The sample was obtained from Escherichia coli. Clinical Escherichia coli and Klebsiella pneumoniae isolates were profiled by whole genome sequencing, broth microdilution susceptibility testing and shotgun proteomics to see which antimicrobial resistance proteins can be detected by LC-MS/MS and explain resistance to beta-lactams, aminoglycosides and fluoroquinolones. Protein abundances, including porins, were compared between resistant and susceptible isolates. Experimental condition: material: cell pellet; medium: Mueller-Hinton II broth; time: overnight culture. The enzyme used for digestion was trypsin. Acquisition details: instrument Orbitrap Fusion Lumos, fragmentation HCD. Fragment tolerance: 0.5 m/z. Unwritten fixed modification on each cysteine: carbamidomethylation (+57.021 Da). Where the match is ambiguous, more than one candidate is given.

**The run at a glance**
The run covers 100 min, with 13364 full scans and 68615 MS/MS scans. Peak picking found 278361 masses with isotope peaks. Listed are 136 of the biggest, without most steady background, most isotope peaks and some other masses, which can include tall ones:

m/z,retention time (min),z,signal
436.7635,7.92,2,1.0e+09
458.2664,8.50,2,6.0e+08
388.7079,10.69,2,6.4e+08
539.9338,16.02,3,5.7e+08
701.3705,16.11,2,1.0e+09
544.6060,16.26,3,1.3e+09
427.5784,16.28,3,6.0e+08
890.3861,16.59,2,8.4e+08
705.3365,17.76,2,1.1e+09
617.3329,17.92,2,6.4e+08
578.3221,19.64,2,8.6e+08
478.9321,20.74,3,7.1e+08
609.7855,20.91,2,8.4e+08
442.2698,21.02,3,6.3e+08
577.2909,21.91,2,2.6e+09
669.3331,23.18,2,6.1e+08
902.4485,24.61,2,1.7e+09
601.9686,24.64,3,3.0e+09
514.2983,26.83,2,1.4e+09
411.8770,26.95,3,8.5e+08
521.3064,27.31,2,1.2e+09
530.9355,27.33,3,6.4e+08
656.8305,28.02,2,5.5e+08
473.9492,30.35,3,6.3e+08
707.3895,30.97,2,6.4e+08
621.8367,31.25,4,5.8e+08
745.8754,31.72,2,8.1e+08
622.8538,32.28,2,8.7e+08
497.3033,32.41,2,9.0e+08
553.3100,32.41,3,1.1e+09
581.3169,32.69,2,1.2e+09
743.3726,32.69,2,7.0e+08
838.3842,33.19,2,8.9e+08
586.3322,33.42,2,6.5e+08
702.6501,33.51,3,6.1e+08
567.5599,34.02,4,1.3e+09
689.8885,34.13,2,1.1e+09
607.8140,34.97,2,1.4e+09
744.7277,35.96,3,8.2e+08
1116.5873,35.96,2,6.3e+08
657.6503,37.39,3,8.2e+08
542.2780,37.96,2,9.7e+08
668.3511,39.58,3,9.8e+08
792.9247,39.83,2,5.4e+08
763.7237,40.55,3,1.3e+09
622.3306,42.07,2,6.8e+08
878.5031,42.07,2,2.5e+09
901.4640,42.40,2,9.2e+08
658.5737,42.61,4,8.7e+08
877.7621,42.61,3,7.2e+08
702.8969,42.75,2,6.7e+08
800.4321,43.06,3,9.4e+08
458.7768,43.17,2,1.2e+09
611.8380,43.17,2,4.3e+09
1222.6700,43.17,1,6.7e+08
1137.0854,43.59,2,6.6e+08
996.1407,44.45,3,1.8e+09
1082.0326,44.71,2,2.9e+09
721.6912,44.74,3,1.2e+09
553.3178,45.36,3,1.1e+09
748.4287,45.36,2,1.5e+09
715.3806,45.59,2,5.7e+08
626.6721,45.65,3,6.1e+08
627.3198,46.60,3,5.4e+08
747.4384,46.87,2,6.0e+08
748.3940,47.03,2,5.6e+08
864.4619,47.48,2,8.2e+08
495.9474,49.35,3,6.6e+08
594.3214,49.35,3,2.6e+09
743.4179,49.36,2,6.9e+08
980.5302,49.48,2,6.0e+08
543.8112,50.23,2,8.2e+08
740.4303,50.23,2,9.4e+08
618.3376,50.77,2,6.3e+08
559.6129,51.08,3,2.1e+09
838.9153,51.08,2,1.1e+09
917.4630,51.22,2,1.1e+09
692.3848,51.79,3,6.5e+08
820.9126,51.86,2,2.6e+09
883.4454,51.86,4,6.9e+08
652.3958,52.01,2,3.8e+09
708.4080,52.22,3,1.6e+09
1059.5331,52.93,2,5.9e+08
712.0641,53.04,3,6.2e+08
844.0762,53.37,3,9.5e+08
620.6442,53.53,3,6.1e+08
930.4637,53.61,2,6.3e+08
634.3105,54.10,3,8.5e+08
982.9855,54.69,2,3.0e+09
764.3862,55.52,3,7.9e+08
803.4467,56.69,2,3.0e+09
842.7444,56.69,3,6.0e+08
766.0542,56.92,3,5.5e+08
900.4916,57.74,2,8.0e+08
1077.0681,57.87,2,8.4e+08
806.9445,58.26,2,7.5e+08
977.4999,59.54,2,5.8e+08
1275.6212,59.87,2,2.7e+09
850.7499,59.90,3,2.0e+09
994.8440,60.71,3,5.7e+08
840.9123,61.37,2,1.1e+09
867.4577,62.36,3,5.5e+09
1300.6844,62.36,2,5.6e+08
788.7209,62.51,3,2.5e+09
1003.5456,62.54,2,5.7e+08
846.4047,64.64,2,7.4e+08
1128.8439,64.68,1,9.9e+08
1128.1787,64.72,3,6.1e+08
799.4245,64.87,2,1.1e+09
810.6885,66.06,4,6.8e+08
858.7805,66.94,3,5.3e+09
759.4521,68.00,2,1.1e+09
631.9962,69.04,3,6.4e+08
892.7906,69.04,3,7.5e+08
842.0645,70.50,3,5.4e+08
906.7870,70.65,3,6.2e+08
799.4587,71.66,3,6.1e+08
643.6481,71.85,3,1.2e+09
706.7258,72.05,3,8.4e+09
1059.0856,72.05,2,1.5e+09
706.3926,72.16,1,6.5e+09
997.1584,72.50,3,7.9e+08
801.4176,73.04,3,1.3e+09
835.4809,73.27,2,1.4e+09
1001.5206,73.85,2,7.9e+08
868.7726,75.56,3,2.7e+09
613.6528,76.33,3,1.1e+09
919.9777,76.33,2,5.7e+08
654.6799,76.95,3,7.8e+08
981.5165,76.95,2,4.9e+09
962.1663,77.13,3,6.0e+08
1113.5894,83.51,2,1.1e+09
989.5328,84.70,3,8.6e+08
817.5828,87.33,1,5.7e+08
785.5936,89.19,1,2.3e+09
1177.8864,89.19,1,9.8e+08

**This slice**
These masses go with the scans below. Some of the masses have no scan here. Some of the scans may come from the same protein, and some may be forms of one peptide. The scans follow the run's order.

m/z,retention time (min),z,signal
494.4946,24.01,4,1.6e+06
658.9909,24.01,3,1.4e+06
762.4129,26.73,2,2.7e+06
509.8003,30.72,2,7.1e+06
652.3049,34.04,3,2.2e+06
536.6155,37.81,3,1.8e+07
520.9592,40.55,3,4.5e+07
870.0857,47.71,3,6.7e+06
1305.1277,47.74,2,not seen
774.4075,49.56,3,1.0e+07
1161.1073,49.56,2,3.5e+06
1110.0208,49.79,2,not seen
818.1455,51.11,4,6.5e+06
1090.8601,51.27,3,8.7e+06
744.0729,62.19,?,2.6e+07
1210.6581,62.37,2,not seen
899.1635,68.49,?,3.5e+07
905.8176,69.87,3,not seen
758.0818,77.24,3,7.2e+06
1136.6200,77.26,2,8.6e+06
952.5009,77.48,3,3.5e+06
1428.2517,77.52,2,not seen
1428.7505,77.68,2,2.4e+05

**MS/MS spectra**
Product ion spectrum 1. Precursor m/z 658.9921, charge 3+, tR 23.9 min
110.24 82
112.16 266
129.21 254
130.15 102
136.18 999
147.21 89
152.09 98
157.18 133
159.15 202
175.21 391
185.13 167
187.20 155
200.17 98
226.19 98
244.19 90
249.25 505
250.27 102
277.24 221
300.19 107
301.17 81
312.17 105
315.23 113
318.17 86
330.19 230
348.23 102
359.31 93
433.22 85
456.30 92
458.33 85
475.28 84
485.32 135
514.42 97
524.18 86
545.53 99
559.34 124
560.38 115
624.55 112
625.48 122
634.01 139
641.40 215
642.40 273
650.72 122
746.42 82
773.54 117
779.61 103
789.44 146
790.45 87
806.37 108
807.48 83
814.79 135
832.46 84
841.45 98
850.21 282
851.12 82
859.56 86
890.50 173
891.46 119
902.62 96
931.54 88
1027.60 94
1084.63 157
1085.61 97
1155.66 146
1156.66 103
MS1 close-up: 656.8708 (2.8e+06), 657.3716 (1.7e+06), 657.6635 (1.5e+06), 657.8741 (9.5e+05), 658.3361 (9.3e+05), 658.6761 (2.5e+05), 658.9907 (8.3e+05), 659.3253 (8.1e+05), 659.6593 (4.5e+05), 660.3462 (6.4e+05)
Peak annotations: 175.21 y1, 475.28 y3, 789.44 y7, 890.50 y8, 1027.60 y9, 514.42 y9++, 1084.63 y10, 1155.66 y11, 642.40 y12++, 814.79 y15++, 850.21 y16++, 277.24 b2, 348.23 b3, 157.18 y1-H2O, 458.33 y3-NH3, 249.25 a2, 110.24 H immonium, 136.18 Y immonium, 159.15 W immonium, 790.45 y7 iso1, 1156.66 y11 iso1
Possible peptides: {"YLAASWQAGHTGSGLHYR": "confident, 98%"}
Protein: Rhomboid protease GlpG (glpG, Q8X6Z6)

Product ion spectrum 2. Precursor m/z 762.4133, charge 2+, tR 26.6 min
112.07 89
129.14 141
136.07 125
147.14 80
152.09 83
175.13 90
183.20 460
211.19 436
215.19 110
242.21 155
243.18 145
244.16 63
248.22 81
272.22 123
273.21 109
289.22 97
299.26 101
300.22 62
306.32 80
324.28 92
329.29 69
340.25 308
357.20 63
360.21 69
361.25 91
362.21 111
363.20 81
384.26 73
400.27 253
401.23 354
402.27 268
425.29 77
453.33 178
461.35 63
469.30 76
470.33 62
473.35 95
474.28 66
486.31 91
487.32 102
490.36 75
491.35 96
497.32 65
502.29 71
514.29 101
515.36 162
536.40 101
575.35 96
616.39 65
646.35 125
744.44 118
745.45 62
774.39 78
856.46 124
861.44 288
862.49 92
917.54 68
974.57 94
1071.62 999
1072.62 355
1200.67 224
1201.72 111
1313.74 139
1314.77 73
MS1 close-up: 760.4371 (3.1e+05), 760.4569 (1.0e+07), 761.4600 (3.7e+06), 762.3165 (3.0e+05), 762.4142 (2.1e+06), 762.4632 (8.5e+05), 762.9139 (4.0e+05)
Peak annotations: 175.13 y1, 575.35 y5, 646.35 y6, 774.39 y7, 861.44 y8, 974.57 y9, 1071.62 y10, 536.40 y10++, 1200.67 y11, 1313.74 y12, 211.19 b2, 324.28 b3, 453.33 b4, 400.27 y3-NH3, 306.32 b3-H2O, 183.20 a2, 425.29 a4, 862.49 y8 iso1, 1072.62 y10 iso1, 1201.72 y11 iso1, 1314.77 y12 iso1
Possible peptides: {"LPIEPISQASANQR": "confident, 98%"}
Protein: ATP-dependent RNA helicase HrpA (hrpA, P43329)

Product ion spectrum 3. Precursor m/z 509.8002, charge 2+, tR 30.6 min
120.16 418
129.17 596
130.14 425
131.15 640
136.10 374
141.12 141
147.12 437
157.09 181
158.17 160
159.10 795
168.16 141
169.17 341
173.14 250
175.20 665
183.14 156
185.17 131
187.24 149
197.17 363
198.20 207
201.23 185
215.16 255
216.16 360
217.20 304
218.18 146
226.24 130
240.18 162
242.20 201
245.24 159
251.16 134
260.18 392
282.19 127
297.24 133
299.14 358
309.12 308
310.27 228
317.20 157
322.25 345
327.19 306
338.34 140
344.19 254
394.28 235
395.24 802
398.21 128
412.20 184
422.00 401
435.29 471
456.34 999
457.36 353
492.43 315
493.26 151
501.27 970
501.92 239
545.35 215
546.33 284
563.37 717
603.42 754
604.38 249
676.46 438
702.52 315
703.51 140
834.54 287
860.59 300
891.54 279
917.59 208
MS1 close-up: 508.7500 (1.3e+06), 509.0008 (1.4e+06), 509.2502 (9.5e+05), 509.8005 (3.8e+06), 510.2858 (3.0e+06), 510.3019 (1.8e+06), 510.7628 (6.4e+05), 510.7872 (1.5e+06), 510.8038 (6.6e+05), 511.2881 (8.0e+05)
Peak annotations: 147.12 y1, 260.18 y2, 456.34 y4, 603.42 y5, 702.52 y6, 860.59 y8, 917.59 y9, 159.10 b2, 216.16 b3, 317.20 b4, 563.37 b6, 129.17 y1-H2O, 242.20 y2-H2O, 141.12 b2-H2O, 299.14 b4-H2O, 398.21 b5-H2O, 545.35 b6-H2O, 131.15 a2, 120.16 F immonium, 457.36 y4 iso1, 604.38 y5 iso1, 703.51 y6 iso1
Possible peptides: {"TGGTVFPVIK": "confident, 99%"}
Protein: Citrate/succinate antiporter (citT, P0AE75)

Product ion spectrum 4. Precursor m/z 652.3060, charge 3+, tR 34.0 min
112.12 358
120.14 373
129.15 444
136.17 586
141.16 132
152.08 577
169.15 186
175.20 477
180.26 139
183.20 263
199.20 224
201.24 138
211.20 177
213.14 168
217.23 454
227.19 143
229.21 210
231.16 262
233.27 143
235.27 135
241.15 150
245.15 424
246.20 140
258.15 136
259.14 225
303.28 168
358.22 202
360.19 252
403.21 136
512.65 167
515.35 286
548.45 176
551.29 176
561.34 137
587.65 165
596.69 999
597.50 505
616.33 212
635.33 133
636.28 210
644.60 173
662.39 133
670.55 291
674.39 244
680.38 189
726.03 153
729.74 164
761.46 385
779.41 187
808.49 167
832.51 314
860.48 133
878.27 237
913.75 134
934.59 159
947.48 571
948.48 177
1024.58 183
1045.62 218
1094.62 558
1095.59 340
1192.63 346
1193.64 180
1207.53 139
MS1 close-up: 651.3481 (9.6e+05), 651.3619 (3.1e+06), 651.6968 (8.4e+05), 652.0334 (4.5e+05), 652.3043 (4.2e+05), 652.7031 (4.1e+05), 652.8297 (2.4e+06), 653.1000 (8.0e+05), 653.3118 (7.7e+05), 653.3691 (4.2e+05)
Peak annotations: 175.20 y1, 551.29 y5, 680.38 y6, 808.49 y7, 1024.58 y9, 548.45 y10++, 1192.63 y11, 596.69 y11++, 670.55 y12++, 913.75 y16++, 259.14 b2, 616.33 b5, 860.48 b7, 229.21 y2-NH3, 662.39 y6-H2O, 726.03 y13-H2O++, 241.15 b2-H2O, 231.16 a2, 120.14 F immonium, 1193.64 y11 iso1
Possible peptides: {"EELDEFPASEKEFASAR": "confident, 99%"}
Protein: NAD-dependent dihydropyrimidine dehydrogenase subunit PreT (preT, Q8X645)

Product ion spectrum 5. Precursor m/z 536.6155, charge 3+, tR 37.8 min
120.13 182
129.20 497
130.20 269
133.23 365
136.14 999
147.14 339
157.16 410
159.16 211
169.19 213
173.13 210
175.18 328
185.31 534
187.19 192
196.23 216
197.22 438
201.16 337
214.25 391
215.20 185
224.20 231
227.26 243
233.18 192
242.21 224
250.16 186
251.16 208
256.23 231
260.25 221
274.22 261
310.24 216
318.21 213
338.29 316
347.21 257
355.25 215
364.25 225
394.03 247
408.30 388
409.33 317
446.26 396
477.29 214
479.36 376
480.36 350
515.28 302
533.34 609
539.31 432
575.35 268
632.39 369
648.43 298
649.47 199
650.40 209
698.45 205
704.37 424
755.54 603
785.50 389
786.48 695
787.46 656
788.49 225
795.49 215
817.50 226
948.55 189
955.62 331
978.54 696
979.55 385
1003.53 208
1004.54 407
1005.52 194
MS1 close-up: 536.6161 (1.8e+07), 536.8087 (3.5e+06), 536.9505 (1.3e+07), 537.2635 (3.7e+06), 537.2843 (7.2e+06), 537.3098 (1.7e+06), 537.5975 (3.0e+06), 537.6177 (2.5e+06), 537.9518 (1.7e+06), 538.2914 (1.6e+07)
Peak annotations: 147.14 y1, 260.25 y2, 575.35 y5, 632.39 y6, 214.25 b2, 157.16 b3++, 129.20 y1-H2O, 242.21 y2-H2O, 196.23 b2-H2O
Possible peptides: {"GRVDMTMALGLSDIK with an M+1 precursor": "possible, 45%"}
Protein: ATP-dependent RNA helicase HrpA (hrpA, P43329), if the peptide is right

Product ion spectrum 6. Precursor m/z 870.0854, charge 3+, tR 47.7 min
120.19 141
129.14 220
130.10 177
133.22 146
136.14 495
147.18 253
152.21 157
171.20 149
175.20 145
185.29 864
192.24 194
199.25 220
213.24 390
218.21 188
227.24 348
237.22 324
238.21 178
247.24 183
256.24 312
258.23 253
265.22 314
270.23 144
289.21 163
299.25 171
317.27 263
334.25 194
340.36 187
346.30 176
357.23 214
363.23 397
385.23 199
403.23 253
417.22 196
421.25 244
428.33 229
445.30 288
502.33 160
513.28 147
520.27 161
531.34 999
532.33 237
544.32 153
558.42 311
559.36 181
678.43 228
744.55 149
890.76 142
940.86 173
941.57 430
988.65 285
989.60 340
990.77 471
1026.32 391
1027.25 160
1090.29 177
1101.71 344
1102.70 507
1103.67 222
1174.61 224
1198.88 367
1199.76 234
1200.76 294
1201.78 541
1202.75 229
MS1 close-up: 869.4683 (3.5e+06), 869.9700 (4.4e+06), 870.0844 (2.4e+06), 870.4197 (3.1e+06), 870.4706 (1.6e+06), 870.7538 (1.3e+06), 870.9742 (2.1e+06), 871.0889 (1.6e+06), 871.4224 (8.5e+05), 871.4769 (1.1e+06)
Peak annotations: 147.18 y1, 363.23 y3, 531.34 y5, 678.43 y6, 890.76 y15++, 940.86 y16++, 990.77 y17++, 1026.32 y18++, 1090.29 y19++, 1198.88 y21++, 213.24 b2, 270.23 b3, 558.42 b5, 989.60 b9, 129.14 y1-H2O, 258.23 y2-H2O, 417.22 y4-NH3, 513.28 y5-H2O, 185.29 a2, 120.19 F immonium, 532.33 y5 iso1
Possible peptides: {"VLGCQAVTCVAREELDEFPASEK": "confident, 99%"}
Protein: NAD-dependent dihydropyrimidine dehydrogenase subunit PreT (preT, Q8X645)

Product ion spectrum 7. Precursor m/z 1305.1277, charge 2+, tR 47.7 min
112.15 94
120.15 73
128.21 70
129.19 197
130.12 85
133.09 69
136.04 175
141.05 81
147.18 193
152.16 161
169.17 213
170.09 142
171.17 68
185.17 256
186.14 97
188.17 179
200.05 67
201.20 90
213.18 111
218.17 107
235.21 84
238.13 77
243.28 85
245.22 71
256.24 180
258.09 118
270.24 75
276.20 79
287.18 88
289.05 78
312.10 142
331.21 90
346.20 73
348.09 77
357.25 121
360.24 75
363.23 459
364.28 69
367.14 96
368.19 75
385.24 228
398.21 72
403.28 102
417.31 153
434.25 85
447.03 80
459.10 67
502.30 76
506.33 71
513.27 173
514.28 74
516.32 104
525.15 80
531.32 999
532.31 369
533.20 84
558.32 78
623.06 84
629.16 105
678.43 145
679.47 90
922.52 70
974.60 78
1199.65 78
Peak annotations: 147.18 y1, 276.20 y2, 363.23 y3, 434.25 y4, 531.32 y5, 678.43 y6, 922.52 y8, 213.18 b2, 270.24 b3, 558.32 b5, 129.19 y1-H2O, 258.09 y2-H2O, 346.20 y3-NH3, 417.31 y4-NH3, 513.27 y5-H2O, 185.17 a2, 120.15 F immonium, 364.28 y3 iso1, 532.31 y5 iso1
Possible peptides: {"VLGCQAVTCVAREELDEFPASEK with an M+1 precursor": "confident, 99%"}
Protein: NAD-dependent dihydropyrimidine dehydrogenase subunit PreT (preT, Q8X645)

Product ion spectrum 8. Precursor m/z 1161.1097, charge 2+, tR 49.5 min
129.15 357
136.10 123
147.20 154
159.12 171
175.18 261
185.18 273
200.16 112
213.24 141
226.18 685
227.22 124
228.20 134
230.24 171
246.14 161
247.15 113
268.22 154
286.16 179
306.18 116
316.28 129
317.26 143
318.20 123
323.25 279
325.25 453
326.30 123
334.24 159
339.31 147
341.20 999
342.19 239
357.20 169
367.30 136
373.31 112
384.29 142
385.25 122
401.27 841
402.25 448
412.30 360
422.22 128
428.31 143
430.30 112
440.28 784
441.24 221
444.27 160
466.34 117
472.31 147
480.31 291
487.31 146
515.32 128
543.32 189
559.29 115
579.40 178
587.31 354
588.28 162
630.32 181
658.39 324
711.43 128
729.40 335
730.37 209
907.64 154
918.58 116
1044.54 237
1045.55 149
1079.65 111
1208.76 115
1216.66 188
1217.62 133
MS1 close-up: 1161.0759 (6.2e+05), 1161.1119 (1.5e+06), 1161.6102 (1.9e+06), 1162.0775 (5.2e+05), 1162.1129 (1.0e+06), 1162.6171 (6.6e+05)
Peak annotations: 147.20 y1, 246.14 y2, 317.26 y3, 480.31 y4, 579.40 y5, 907.64 y8, 1079.65 y10, 1208.76 y11, 213.24 b2, 341.20 b3, 440.28 b4, 587.31 b5, 658.39 b6, 729.40 b7, 129.15 y1-H2O, 228.20 y2-H2O, 323.25 b3-H2O, 422.22 b4-H2O, 711.43 b7-H2O, 185.18 a2, 412.30 a4, 559.29 a5, 630.32 a6, 136.10 Y immonium, 441.24 b4 iso1, 588.28 b5 iso1
Possible peptides: {"DPQVFAAGDIVEGDKTVVYAVK": "confident, 99%"}
Protein: NAD-dependent dihydropyrimidine dehydrogenase subunit PreT (preT, Q8X645)

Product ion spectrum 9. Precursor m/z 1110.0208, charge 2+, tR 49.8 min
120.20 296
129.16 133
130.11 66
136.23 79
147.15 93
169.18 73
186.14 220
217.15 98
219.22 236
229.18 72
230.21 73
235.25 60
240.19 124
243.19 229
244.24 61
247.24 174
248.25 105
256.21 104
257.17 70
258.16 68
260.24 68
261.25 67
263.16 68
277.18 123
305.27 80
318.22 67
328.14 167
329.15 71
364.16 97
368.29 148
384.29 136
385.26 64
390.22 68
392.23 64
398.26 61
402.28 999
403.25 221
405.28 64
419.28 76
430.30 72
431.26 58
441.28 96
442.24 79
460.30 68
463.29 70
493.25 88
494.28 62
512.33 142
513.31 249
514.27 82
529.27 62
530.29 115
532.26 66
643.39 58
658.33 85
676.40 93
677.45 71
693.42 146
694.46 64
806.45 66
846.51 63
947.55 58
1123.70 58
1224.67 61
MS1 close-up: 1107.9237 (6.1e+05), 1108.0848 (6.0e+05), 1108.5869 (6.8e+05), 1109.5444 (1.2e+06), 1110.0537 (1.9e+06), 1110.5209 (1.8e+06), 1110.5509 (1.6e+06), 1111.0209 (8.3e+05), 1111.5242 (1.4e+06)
Peak annotations: 147.15 y1, 248.25 y2, 305.27 y3, 402.28 y4, 530.29 y5, 693.42 y6, 806.45 y7, 1123.70 y10, 1224.67 y11, 247.24 b2, 463.29 b4, 129.16 y1-H2O, 384.29 y4-H2O, 512.33 y5-H2O, 513.31 y5-NH3, 676.40 y6-NH3, 229.18 b2-H2O, 219.22 a2, 136.23 Y immonium, 403.25 y4 iso1, 514.27 y5-NH3 iso1, 694.46 y6 iso1
Possible peptides: {"FVTDFEQQTGMEIYQPGTK": "confident, 99%"}
Protein: NAD-dependent dihydropyrimidine dehydrogenase subunit PreT (preT, Q8X645)

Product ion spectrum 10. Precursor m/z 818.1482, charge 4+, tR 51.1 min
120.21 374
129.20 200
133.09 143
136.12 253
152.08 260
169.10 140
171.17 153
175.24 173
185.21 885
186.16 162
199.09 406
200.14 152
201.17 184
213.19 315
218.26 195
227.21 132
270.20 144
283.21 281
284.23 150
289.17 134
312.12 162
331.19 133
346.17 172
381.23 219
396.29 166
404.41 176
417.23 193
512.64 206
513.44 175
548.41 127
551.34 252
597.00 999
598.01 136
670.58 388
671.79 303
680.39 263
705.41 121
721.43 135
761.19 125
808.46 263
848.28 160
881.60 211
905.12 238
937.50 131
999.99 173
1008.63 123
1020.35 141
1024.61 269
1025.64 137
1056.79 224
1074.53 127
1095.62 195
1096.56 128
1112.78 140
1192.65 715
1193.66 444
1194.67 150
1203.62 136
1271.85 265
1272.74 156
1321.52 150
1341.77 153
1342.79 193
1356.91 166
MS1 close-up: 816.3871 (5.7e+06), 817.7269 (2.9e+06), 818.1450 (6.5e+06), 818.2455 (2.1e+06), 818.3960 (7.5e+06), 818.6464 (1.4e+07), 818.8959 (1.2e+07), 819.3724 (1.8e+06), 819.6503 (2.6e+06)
Compared with scan 6, this peptide measures about 661.33 Da heavier. The peaks in common include scan 6's b2 and b3. Shifted by that mass, divided by the ion's charge: scan 6's y1 to 808.46 (y7 here), y3 to 1024.61 (y9 here), y5 to 1192.65 (y11 here), y16++ to 1271.85 (y22++ here), y17++ to 1321.52 (y23++ here).
Peak annotations: 175.24 y1, 404.41 y4, 551.34 y5, 680.39 y6, 808.46 y7, 937.50 y8, 1024.61 y9, 1095.62 y10, 548.41 y10++, 1192.65 y11, 597.00 y11++, 670.58 y12++, 761.19 y20+++, 1271.85 y22++, 1321.52 y23++, 1356.91 y24++, 213.19 b2, 270.20 b3, 185.21 a2, 120.21 F immonium, 1025.64 y9 iso1, 1096.56 y10 iso1, 1193.66 y11 iso1
Possible peptides: {"VLGCQAVTCVAREELDEFPASEKEFASAR": "confident, 99%"}
Protein: NAD-dependent dihydropyrimidine dehydrogenase subunit PreT (preT, Q8X645)

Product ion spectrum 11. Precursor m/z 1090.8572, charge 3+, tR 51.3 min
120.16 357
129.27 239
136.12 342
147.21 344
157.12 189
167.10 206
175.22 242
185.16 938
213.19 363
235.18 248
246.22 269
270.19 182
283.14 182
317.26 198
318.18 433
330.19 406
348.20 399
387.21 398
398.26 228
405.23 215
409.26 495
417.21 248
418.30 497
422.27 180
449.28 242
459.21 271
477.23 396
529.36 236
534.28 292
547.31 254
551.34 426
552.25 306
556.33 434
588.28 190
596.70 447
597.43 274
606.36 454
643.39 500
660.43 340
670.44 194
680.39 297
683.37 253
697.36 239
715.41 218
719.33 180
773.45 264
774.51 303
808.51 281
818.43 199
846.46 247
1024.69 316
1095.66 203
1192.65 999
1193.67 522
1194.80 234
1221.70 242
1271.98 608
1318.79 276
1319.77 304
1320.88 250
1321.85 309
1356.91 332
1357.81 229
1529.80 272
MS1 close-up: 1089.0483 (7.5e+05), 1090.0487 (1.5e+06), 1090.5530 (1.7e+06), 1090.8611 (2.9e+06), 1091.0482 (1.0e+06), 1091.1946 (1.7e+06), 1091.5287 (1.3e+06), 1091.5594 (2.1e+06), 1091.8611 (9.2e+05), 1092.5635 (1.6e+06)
Peak annotations: 175.22 y1, 246.22 y2, 167.10 y3++, 551.34 y5, 680.39 y6, 808.51 y7, 1024.69 y9, 1095.66 y10, 1192.65 y11, 670.44 y12++, 1271.98 y22++, 1356.91 y24++, 213.19 b2, 270.19 b3, 157.12 y1-H2O, 534.28 y5-NH3, 185.16 a2, 120.16 F immonium, 1193.67 y11 iso1
Possible peptides: {"VLGCQAVTCVAREELDEFPASEKEFASAR with an M+1 precursor": "possible, 60%", "VLGCQAVTCVAR[+0.9840]EELDEFPASEKEFASAR": "unlikely, 15%", "VLGCQ[+0.9840]AVTCVAREELDEFPASEKEFASAR": "unlikely, 5%"}
Protein: NAD-dependent dihydropyrimidine dehydrogenase subunit PreT (preT, Q8X645), if the peptide is right

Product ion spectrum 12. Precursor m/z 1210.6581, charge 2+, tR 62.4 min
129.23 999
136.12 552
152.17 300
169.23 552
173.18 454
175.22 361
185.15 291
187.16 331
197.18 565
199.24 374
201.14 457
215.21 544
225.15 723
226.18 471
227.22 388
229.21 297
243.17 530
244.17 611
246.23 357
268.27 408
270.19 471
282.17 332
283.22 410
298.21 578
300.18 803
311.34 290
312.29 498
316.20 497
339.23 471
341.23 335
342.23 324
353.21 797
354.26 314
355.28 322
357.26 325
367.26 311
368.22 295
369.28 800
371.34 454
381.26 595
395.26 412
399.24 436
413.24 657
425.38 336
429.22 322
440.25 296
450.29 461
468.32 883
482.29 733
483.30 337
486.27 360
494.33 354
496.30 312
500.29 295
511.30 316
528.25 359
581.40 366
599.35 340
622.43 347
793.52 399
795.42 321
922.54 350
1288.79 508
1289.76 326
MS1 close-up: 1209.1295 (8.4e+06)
Peak annotations: 395.26 y3, 494.33 y4, 622.43 y5, 793.52 y7, 922.54 y8, 1288.79 y12, 243.17 b2, 300.18 b3, 399.24 b4, 486.27 b5, 599.35 b6, 129.23 y1-H2O, 225.15 b2-H2O, 282.17 b3-H2O, 381.26 b4-H2O, 468.32 b5-H2O, 581.40 b6-H2O, 215.21 a2, 1289.76 y12 iso1
Possible peptides: {"ELGVSIIDGFTPVAVEGNKVTFK": "confident, 99%"}
Protein: NAD-dependent dihydropyrimidine dehydrogenase subunit PreT (preT, Q8X645)

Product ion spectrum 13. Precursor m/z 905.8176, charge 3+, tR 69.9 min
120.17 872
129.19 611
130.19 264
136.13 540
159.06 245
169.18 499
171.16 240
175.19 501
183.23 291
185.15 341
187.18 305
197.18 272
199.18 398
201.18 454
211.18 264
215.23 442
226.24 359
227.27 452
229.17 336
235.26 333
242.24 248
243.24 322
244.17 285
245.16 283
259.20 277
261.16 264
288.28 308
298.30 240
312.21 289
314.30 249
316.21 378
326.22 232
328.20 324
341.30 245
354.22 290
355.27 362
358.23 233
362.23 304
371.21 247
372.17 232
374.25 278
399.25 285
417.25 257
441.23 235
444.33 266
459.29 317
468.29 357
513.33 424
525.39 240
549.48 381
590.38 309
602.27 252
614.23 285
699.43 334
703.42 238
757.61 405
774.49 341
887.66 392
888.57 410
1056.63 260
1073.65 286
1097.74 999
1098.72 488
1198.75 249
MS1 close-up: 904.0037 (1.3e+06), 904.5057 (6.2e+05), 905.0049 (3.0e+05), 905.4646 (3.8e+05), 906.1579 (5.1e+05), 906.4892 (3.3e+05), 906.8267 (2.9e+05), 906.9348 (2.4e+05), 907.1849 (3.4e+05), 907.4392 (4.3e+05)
Peak annotations: 175.19 y1, 590.38 y5, 703.42 y6, 774.49 y7, 887.66 y8, 1097.74 y10, 549.48 y10++, 1198.75 y11, 757.61 y14++, 226.24 b2, 354.22 b3, 468.29 b4, 326.22 a3, 444.33 y4-H2O or y8++, 120.17 F immonium, 136.13 Y immonium, 1098.72 y10 iso1
Possible peptides: {"PQQNYLDELTPAFTPLLAIKEASR": "probable, 90%"}
Protein: NAD-dependent dihydropyrimidine dehydrogenase subunit PreT (preT, Q8X645)

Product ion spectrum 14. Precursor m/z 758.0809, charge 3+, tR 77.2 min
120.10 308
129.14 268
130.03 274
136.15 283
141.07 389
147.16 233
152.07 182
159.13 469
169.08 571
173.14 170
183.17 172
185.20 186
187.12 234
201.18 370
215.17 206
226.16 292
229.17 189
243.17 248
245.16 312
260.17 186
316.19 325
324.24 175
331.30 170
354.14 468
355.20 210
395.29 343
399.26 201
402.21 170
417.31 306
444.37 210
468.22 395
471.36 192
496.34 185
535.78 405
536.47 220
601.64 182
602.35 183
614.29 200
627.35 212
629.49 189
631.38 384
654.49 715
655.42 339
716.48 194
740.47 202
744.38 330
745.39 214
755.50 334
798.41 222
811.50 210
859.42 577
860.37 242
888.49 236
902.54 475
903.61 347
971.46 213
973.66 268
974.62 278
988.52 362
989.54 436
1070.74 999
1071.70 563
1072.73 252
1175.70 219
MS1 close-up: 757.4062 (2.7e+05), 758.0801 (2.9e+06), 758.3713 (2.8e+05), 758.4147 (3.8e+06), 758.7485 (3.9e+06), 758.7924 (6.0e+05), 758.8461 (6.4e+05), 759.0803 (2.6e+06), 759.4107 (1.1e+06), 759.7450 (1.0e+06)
Compared with scan 13, the neutral mass is about 443.21 Da lighter. The peaks in common include scan 13's b2, b3 and b4. Shifted by that mass: that scan's y5 to 147.16 (y1 here), y6 to 260.17 (y2 here), y7 to 331.30 (y3 here), y8 to 444.37 (y4 here), y10 to 654.49 (y6 here).
Peak annotations: 147.16 y1, 260.17 y2, 331.30 y3, 444.37 y4, 654.49 y6, 755.50 y7, 902.54 y8, 973.66 y9, 1070.74 y10, 535.78 y10++, 226.16 b2, 354.14 b3, 468.22 b4, 631.38 b5, 744.38 b6, 859.42 b7, 988.52 b8, 129.14 y1-H2O, 243.17 y2-NH3, 614.29 b5-NH3, 971.46 b8-NH3 or b17++, 120.10 F immonium, 136.15 Y immonium, 655.42 y6 iso1, 860.37 b7 iso1, 903.61 y8 iso1, 1071.70 y10 iso1
Possible peptides: {"PQQNYLDELTPAFTPLLAIK": "confident, 99%"}
Protein: NAD-dependent dihydropyrimidine dehydrogenase subunit PreT (preT, Q8X645)

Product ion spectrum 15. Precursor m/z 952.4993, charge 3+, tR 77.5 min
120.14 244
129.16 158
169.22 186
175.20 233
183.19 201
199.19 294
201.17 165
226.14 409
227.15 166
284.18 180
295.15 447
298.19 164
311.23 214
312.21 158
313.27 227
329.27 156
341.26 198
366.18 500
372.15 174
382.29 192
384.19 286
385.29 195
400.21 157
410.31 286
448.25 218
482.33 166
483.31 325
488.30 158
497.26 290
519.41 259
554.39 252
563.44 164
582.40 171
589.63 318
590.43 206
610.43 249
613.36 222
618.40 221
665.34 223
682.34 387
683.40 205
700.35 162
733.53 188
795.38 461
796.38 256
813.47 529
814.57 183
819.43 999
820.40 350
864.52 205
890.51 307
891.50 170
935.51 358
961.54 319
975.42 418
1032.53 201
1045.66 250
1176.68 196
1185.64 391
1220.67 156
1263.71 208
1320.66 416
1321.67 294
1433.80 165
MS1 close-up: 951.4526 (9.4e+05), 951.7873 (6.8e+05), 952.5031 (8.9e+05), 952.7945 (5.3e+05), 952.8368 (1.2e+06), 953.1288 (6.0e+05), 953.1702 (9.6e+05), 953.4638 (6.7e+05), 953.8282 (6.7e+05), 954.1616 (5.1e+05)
Peak annotations: 448.25 y4, 519.41 y5, 618.40 y6, 733.53 y7, 864.52 y8, 935.51 y9, 1263.71 y13, 1320.66 y14, 1433.80 y15, 613.36 b6, 700.35 b7, 813.47 b8, 129.16 y1-H2O, 183.19 b2-NH3, 311.23 b3-NH3, 482.33 b5-H2O, 483.31 b5-NH3, 682.34 b7-H2O, 795.38 b8-H2O, 683.40 b7-H2O iso1, 796.38 b8-H2O iso1, 814.57 b8 iso1, 1321.67 y14 iso1
Possible peptides: {"QAQGDISIPQSALIIGGGDVAMDVASTLK": "probable, 90%"}
Protein: NAD-dependent dihydropyrimidine dehydrogenase subunit PreT (preT, Q8X645)

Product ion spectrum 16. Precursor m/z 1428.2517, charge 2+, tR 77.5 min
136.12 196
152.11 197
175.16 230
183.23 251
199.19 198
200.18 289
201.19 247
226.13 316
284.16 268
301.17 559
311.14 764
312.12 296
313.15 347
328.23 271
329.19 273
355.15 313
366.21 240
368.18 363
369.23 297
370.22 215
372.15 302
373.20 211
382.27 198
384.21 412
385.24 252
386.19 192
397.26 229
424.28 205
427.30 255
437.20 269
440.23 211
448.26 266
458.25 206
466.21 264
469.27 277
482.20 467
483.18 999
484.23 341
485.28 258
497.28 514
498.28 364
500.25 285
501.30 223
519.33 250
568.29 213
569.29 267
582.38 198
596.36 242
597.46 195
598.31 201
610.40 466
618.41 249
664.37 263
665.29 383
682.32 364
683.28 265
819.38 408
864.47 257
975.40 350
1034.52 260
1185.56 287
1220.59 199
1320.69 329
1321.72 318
The same neutral mass as scan 15, at another charge and at about the same time. Recurring here: scan 15's y4, y5, y6, y8 and y14.
Peak annotations: 448.26 y4, 519.33 y5, 618.41 y6, 864.47 y8, 1034.52 y10, 1320.69 y14, 200.18 b2, 328.23 b3, 500.25 b5, 183.23 b2-NH3, 311.14 b3-NH3, 368.18 b4-NH3, 482.20 b5-H2O, 483.18 b5-NH3, 596.36 b6-NH3, 682.32 b7-H2O, 484.23 b5-NH3 iso1, 1321.72 y14 iso1
Possible peptides: {"QAQGDISIPQSALIIGGGDVAMDVASTLK": "probable, 90%"}
Protein: NAD-dependent dihydropyrimidine dehydrogenase subunit PreT (preT, Q8X645)

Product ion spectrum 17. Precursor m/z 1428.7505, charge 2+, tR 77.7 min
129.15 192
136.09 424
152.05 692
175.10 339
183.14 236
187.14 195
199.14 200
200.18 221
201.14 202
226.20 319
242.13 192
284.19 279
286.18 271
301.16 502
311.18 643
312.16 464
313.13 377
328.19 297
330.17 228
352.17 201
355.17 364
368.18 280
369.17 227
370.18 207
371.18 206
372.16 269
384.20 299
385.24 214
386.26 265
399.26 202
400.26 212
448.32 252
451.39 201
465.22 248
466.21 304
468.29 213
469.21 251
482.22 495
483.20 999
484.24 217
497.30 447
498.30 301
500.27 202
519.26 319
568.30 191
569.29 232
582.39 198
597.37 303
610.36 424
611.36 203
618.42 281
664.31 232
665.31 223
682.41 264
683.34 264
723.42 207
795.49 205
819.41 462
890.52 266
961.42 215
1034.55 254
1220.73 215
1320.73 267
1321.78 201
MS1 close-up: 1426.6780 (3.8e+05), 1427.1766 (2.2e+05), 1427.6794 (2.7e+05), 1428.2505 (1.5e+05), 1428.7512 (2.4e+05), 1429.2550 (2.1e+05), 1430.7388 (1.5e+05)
Peak annotations: 448.32 y4, 519.26 y5, 618.42 y6, 1034.55 y10, 1320.73 y14, 200.18 b2, 328.19 b3, 500.27 b5, 129.15 y1-H2O, 242.13 y2-H2O, 183.14 b2-NH3, 311.18 b3-NH3, 368.18 b4-NH3, 482.22 b5-H2O, 483.20 b5-NH3, 682.41 b7-H2O, 683.34 b7-NH3, 795.49 b8-H2O, 484.24 b5-NH3 iso1, 1321.78 y14 iso1
Possible peptides: {"QAQGDISIPQSALIIGGGDVAMDVASTLK with an M+1 precursor": "probable, 90%"}
Protein: NAD-dependent dihydropyrimidine dehydrogenase subunit PreT (preT, Q8X645)

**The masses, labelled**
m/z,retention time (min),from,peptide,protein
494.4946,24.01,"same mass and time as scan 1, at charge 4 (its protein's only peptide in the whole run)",YLAASWQAGHTGSGLHYR,glpG (rests on one peptide)
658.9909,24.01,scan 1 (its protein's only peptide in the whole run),YLAASWQAGHTGSGLHYR,glpG (rests on one peptide)
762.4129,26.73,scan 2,LPIEPISQASANQR,hrpA
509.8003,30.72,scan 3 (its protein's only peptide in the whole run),TGGTVFPVIK,citT (rests on one peptide)
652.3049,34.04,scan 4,EELDEFPASEKEFASAR,preT
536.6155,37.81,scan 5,GRVDMTMALGLSDIK with an M+1 precursor (only a guess),"hrpA, if the peptide is right"
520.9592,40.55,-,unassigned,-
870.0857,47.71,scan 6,VLGCQAVTCVAREELDEFPASEK,preT
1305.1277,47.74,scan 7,VLGCQAVTCVAREELDEFPASEK with an M+1 precursor,preT
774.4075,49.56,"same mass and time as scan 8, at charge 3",DPQVFAAGDIVEGDKTVVYAVK,preT
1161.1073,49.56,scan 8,DPQVFAAGDIVEGDKTVVYAVK,preT
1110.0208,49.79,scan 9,FVTDFEQQTGMEIYQPGTK,preT
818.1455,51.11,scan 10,VLGCQAVTCVAREELDEFPASEKEFASAR,preT
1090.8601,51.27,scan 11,VLGCQAVTCVAREELDEFPASEKEFASAR with an M+1 precursor (uncertain),"preT, if the peptide is right"
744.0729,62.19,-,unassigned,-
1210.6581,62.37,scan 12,ELGVSIIDGFTPVAVEGNKVTFK,preT
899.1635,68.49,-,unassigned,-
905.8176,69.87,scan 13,PQQNYLDELTPAFTPLLAIKEASR,preT
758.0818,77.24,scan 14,PQQNYLDELTPAFTPLLAIK,preT
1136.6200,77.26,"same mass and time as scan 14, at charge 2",PQQNYLDELTPAFTPLLAIK,preT
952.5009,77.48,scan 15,QAQGDISIPQSALIIGGGDVAMDVASTLK,preT
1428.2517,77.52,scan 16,QAQGDISIPQSALIIGGGDVAMDVASTLK,preT
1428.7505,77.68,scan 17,QAQGDISIPQSALIIGGGDVAMDVASTLK with an M+1 precursor,preT

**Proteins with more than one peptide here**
- Scans 4, 6, 7, 8, 9, 10, 12, 13, 14, 15, 16 and 17: 9 peptides of NAD-dependent dihydropyrimidine dehydrogenase subunit PreT (preT, Q8X645). These scans cover residues 2-25, 104-122, 245-325 and 372-393 of its 412 residues. Scan 11 may belong here too.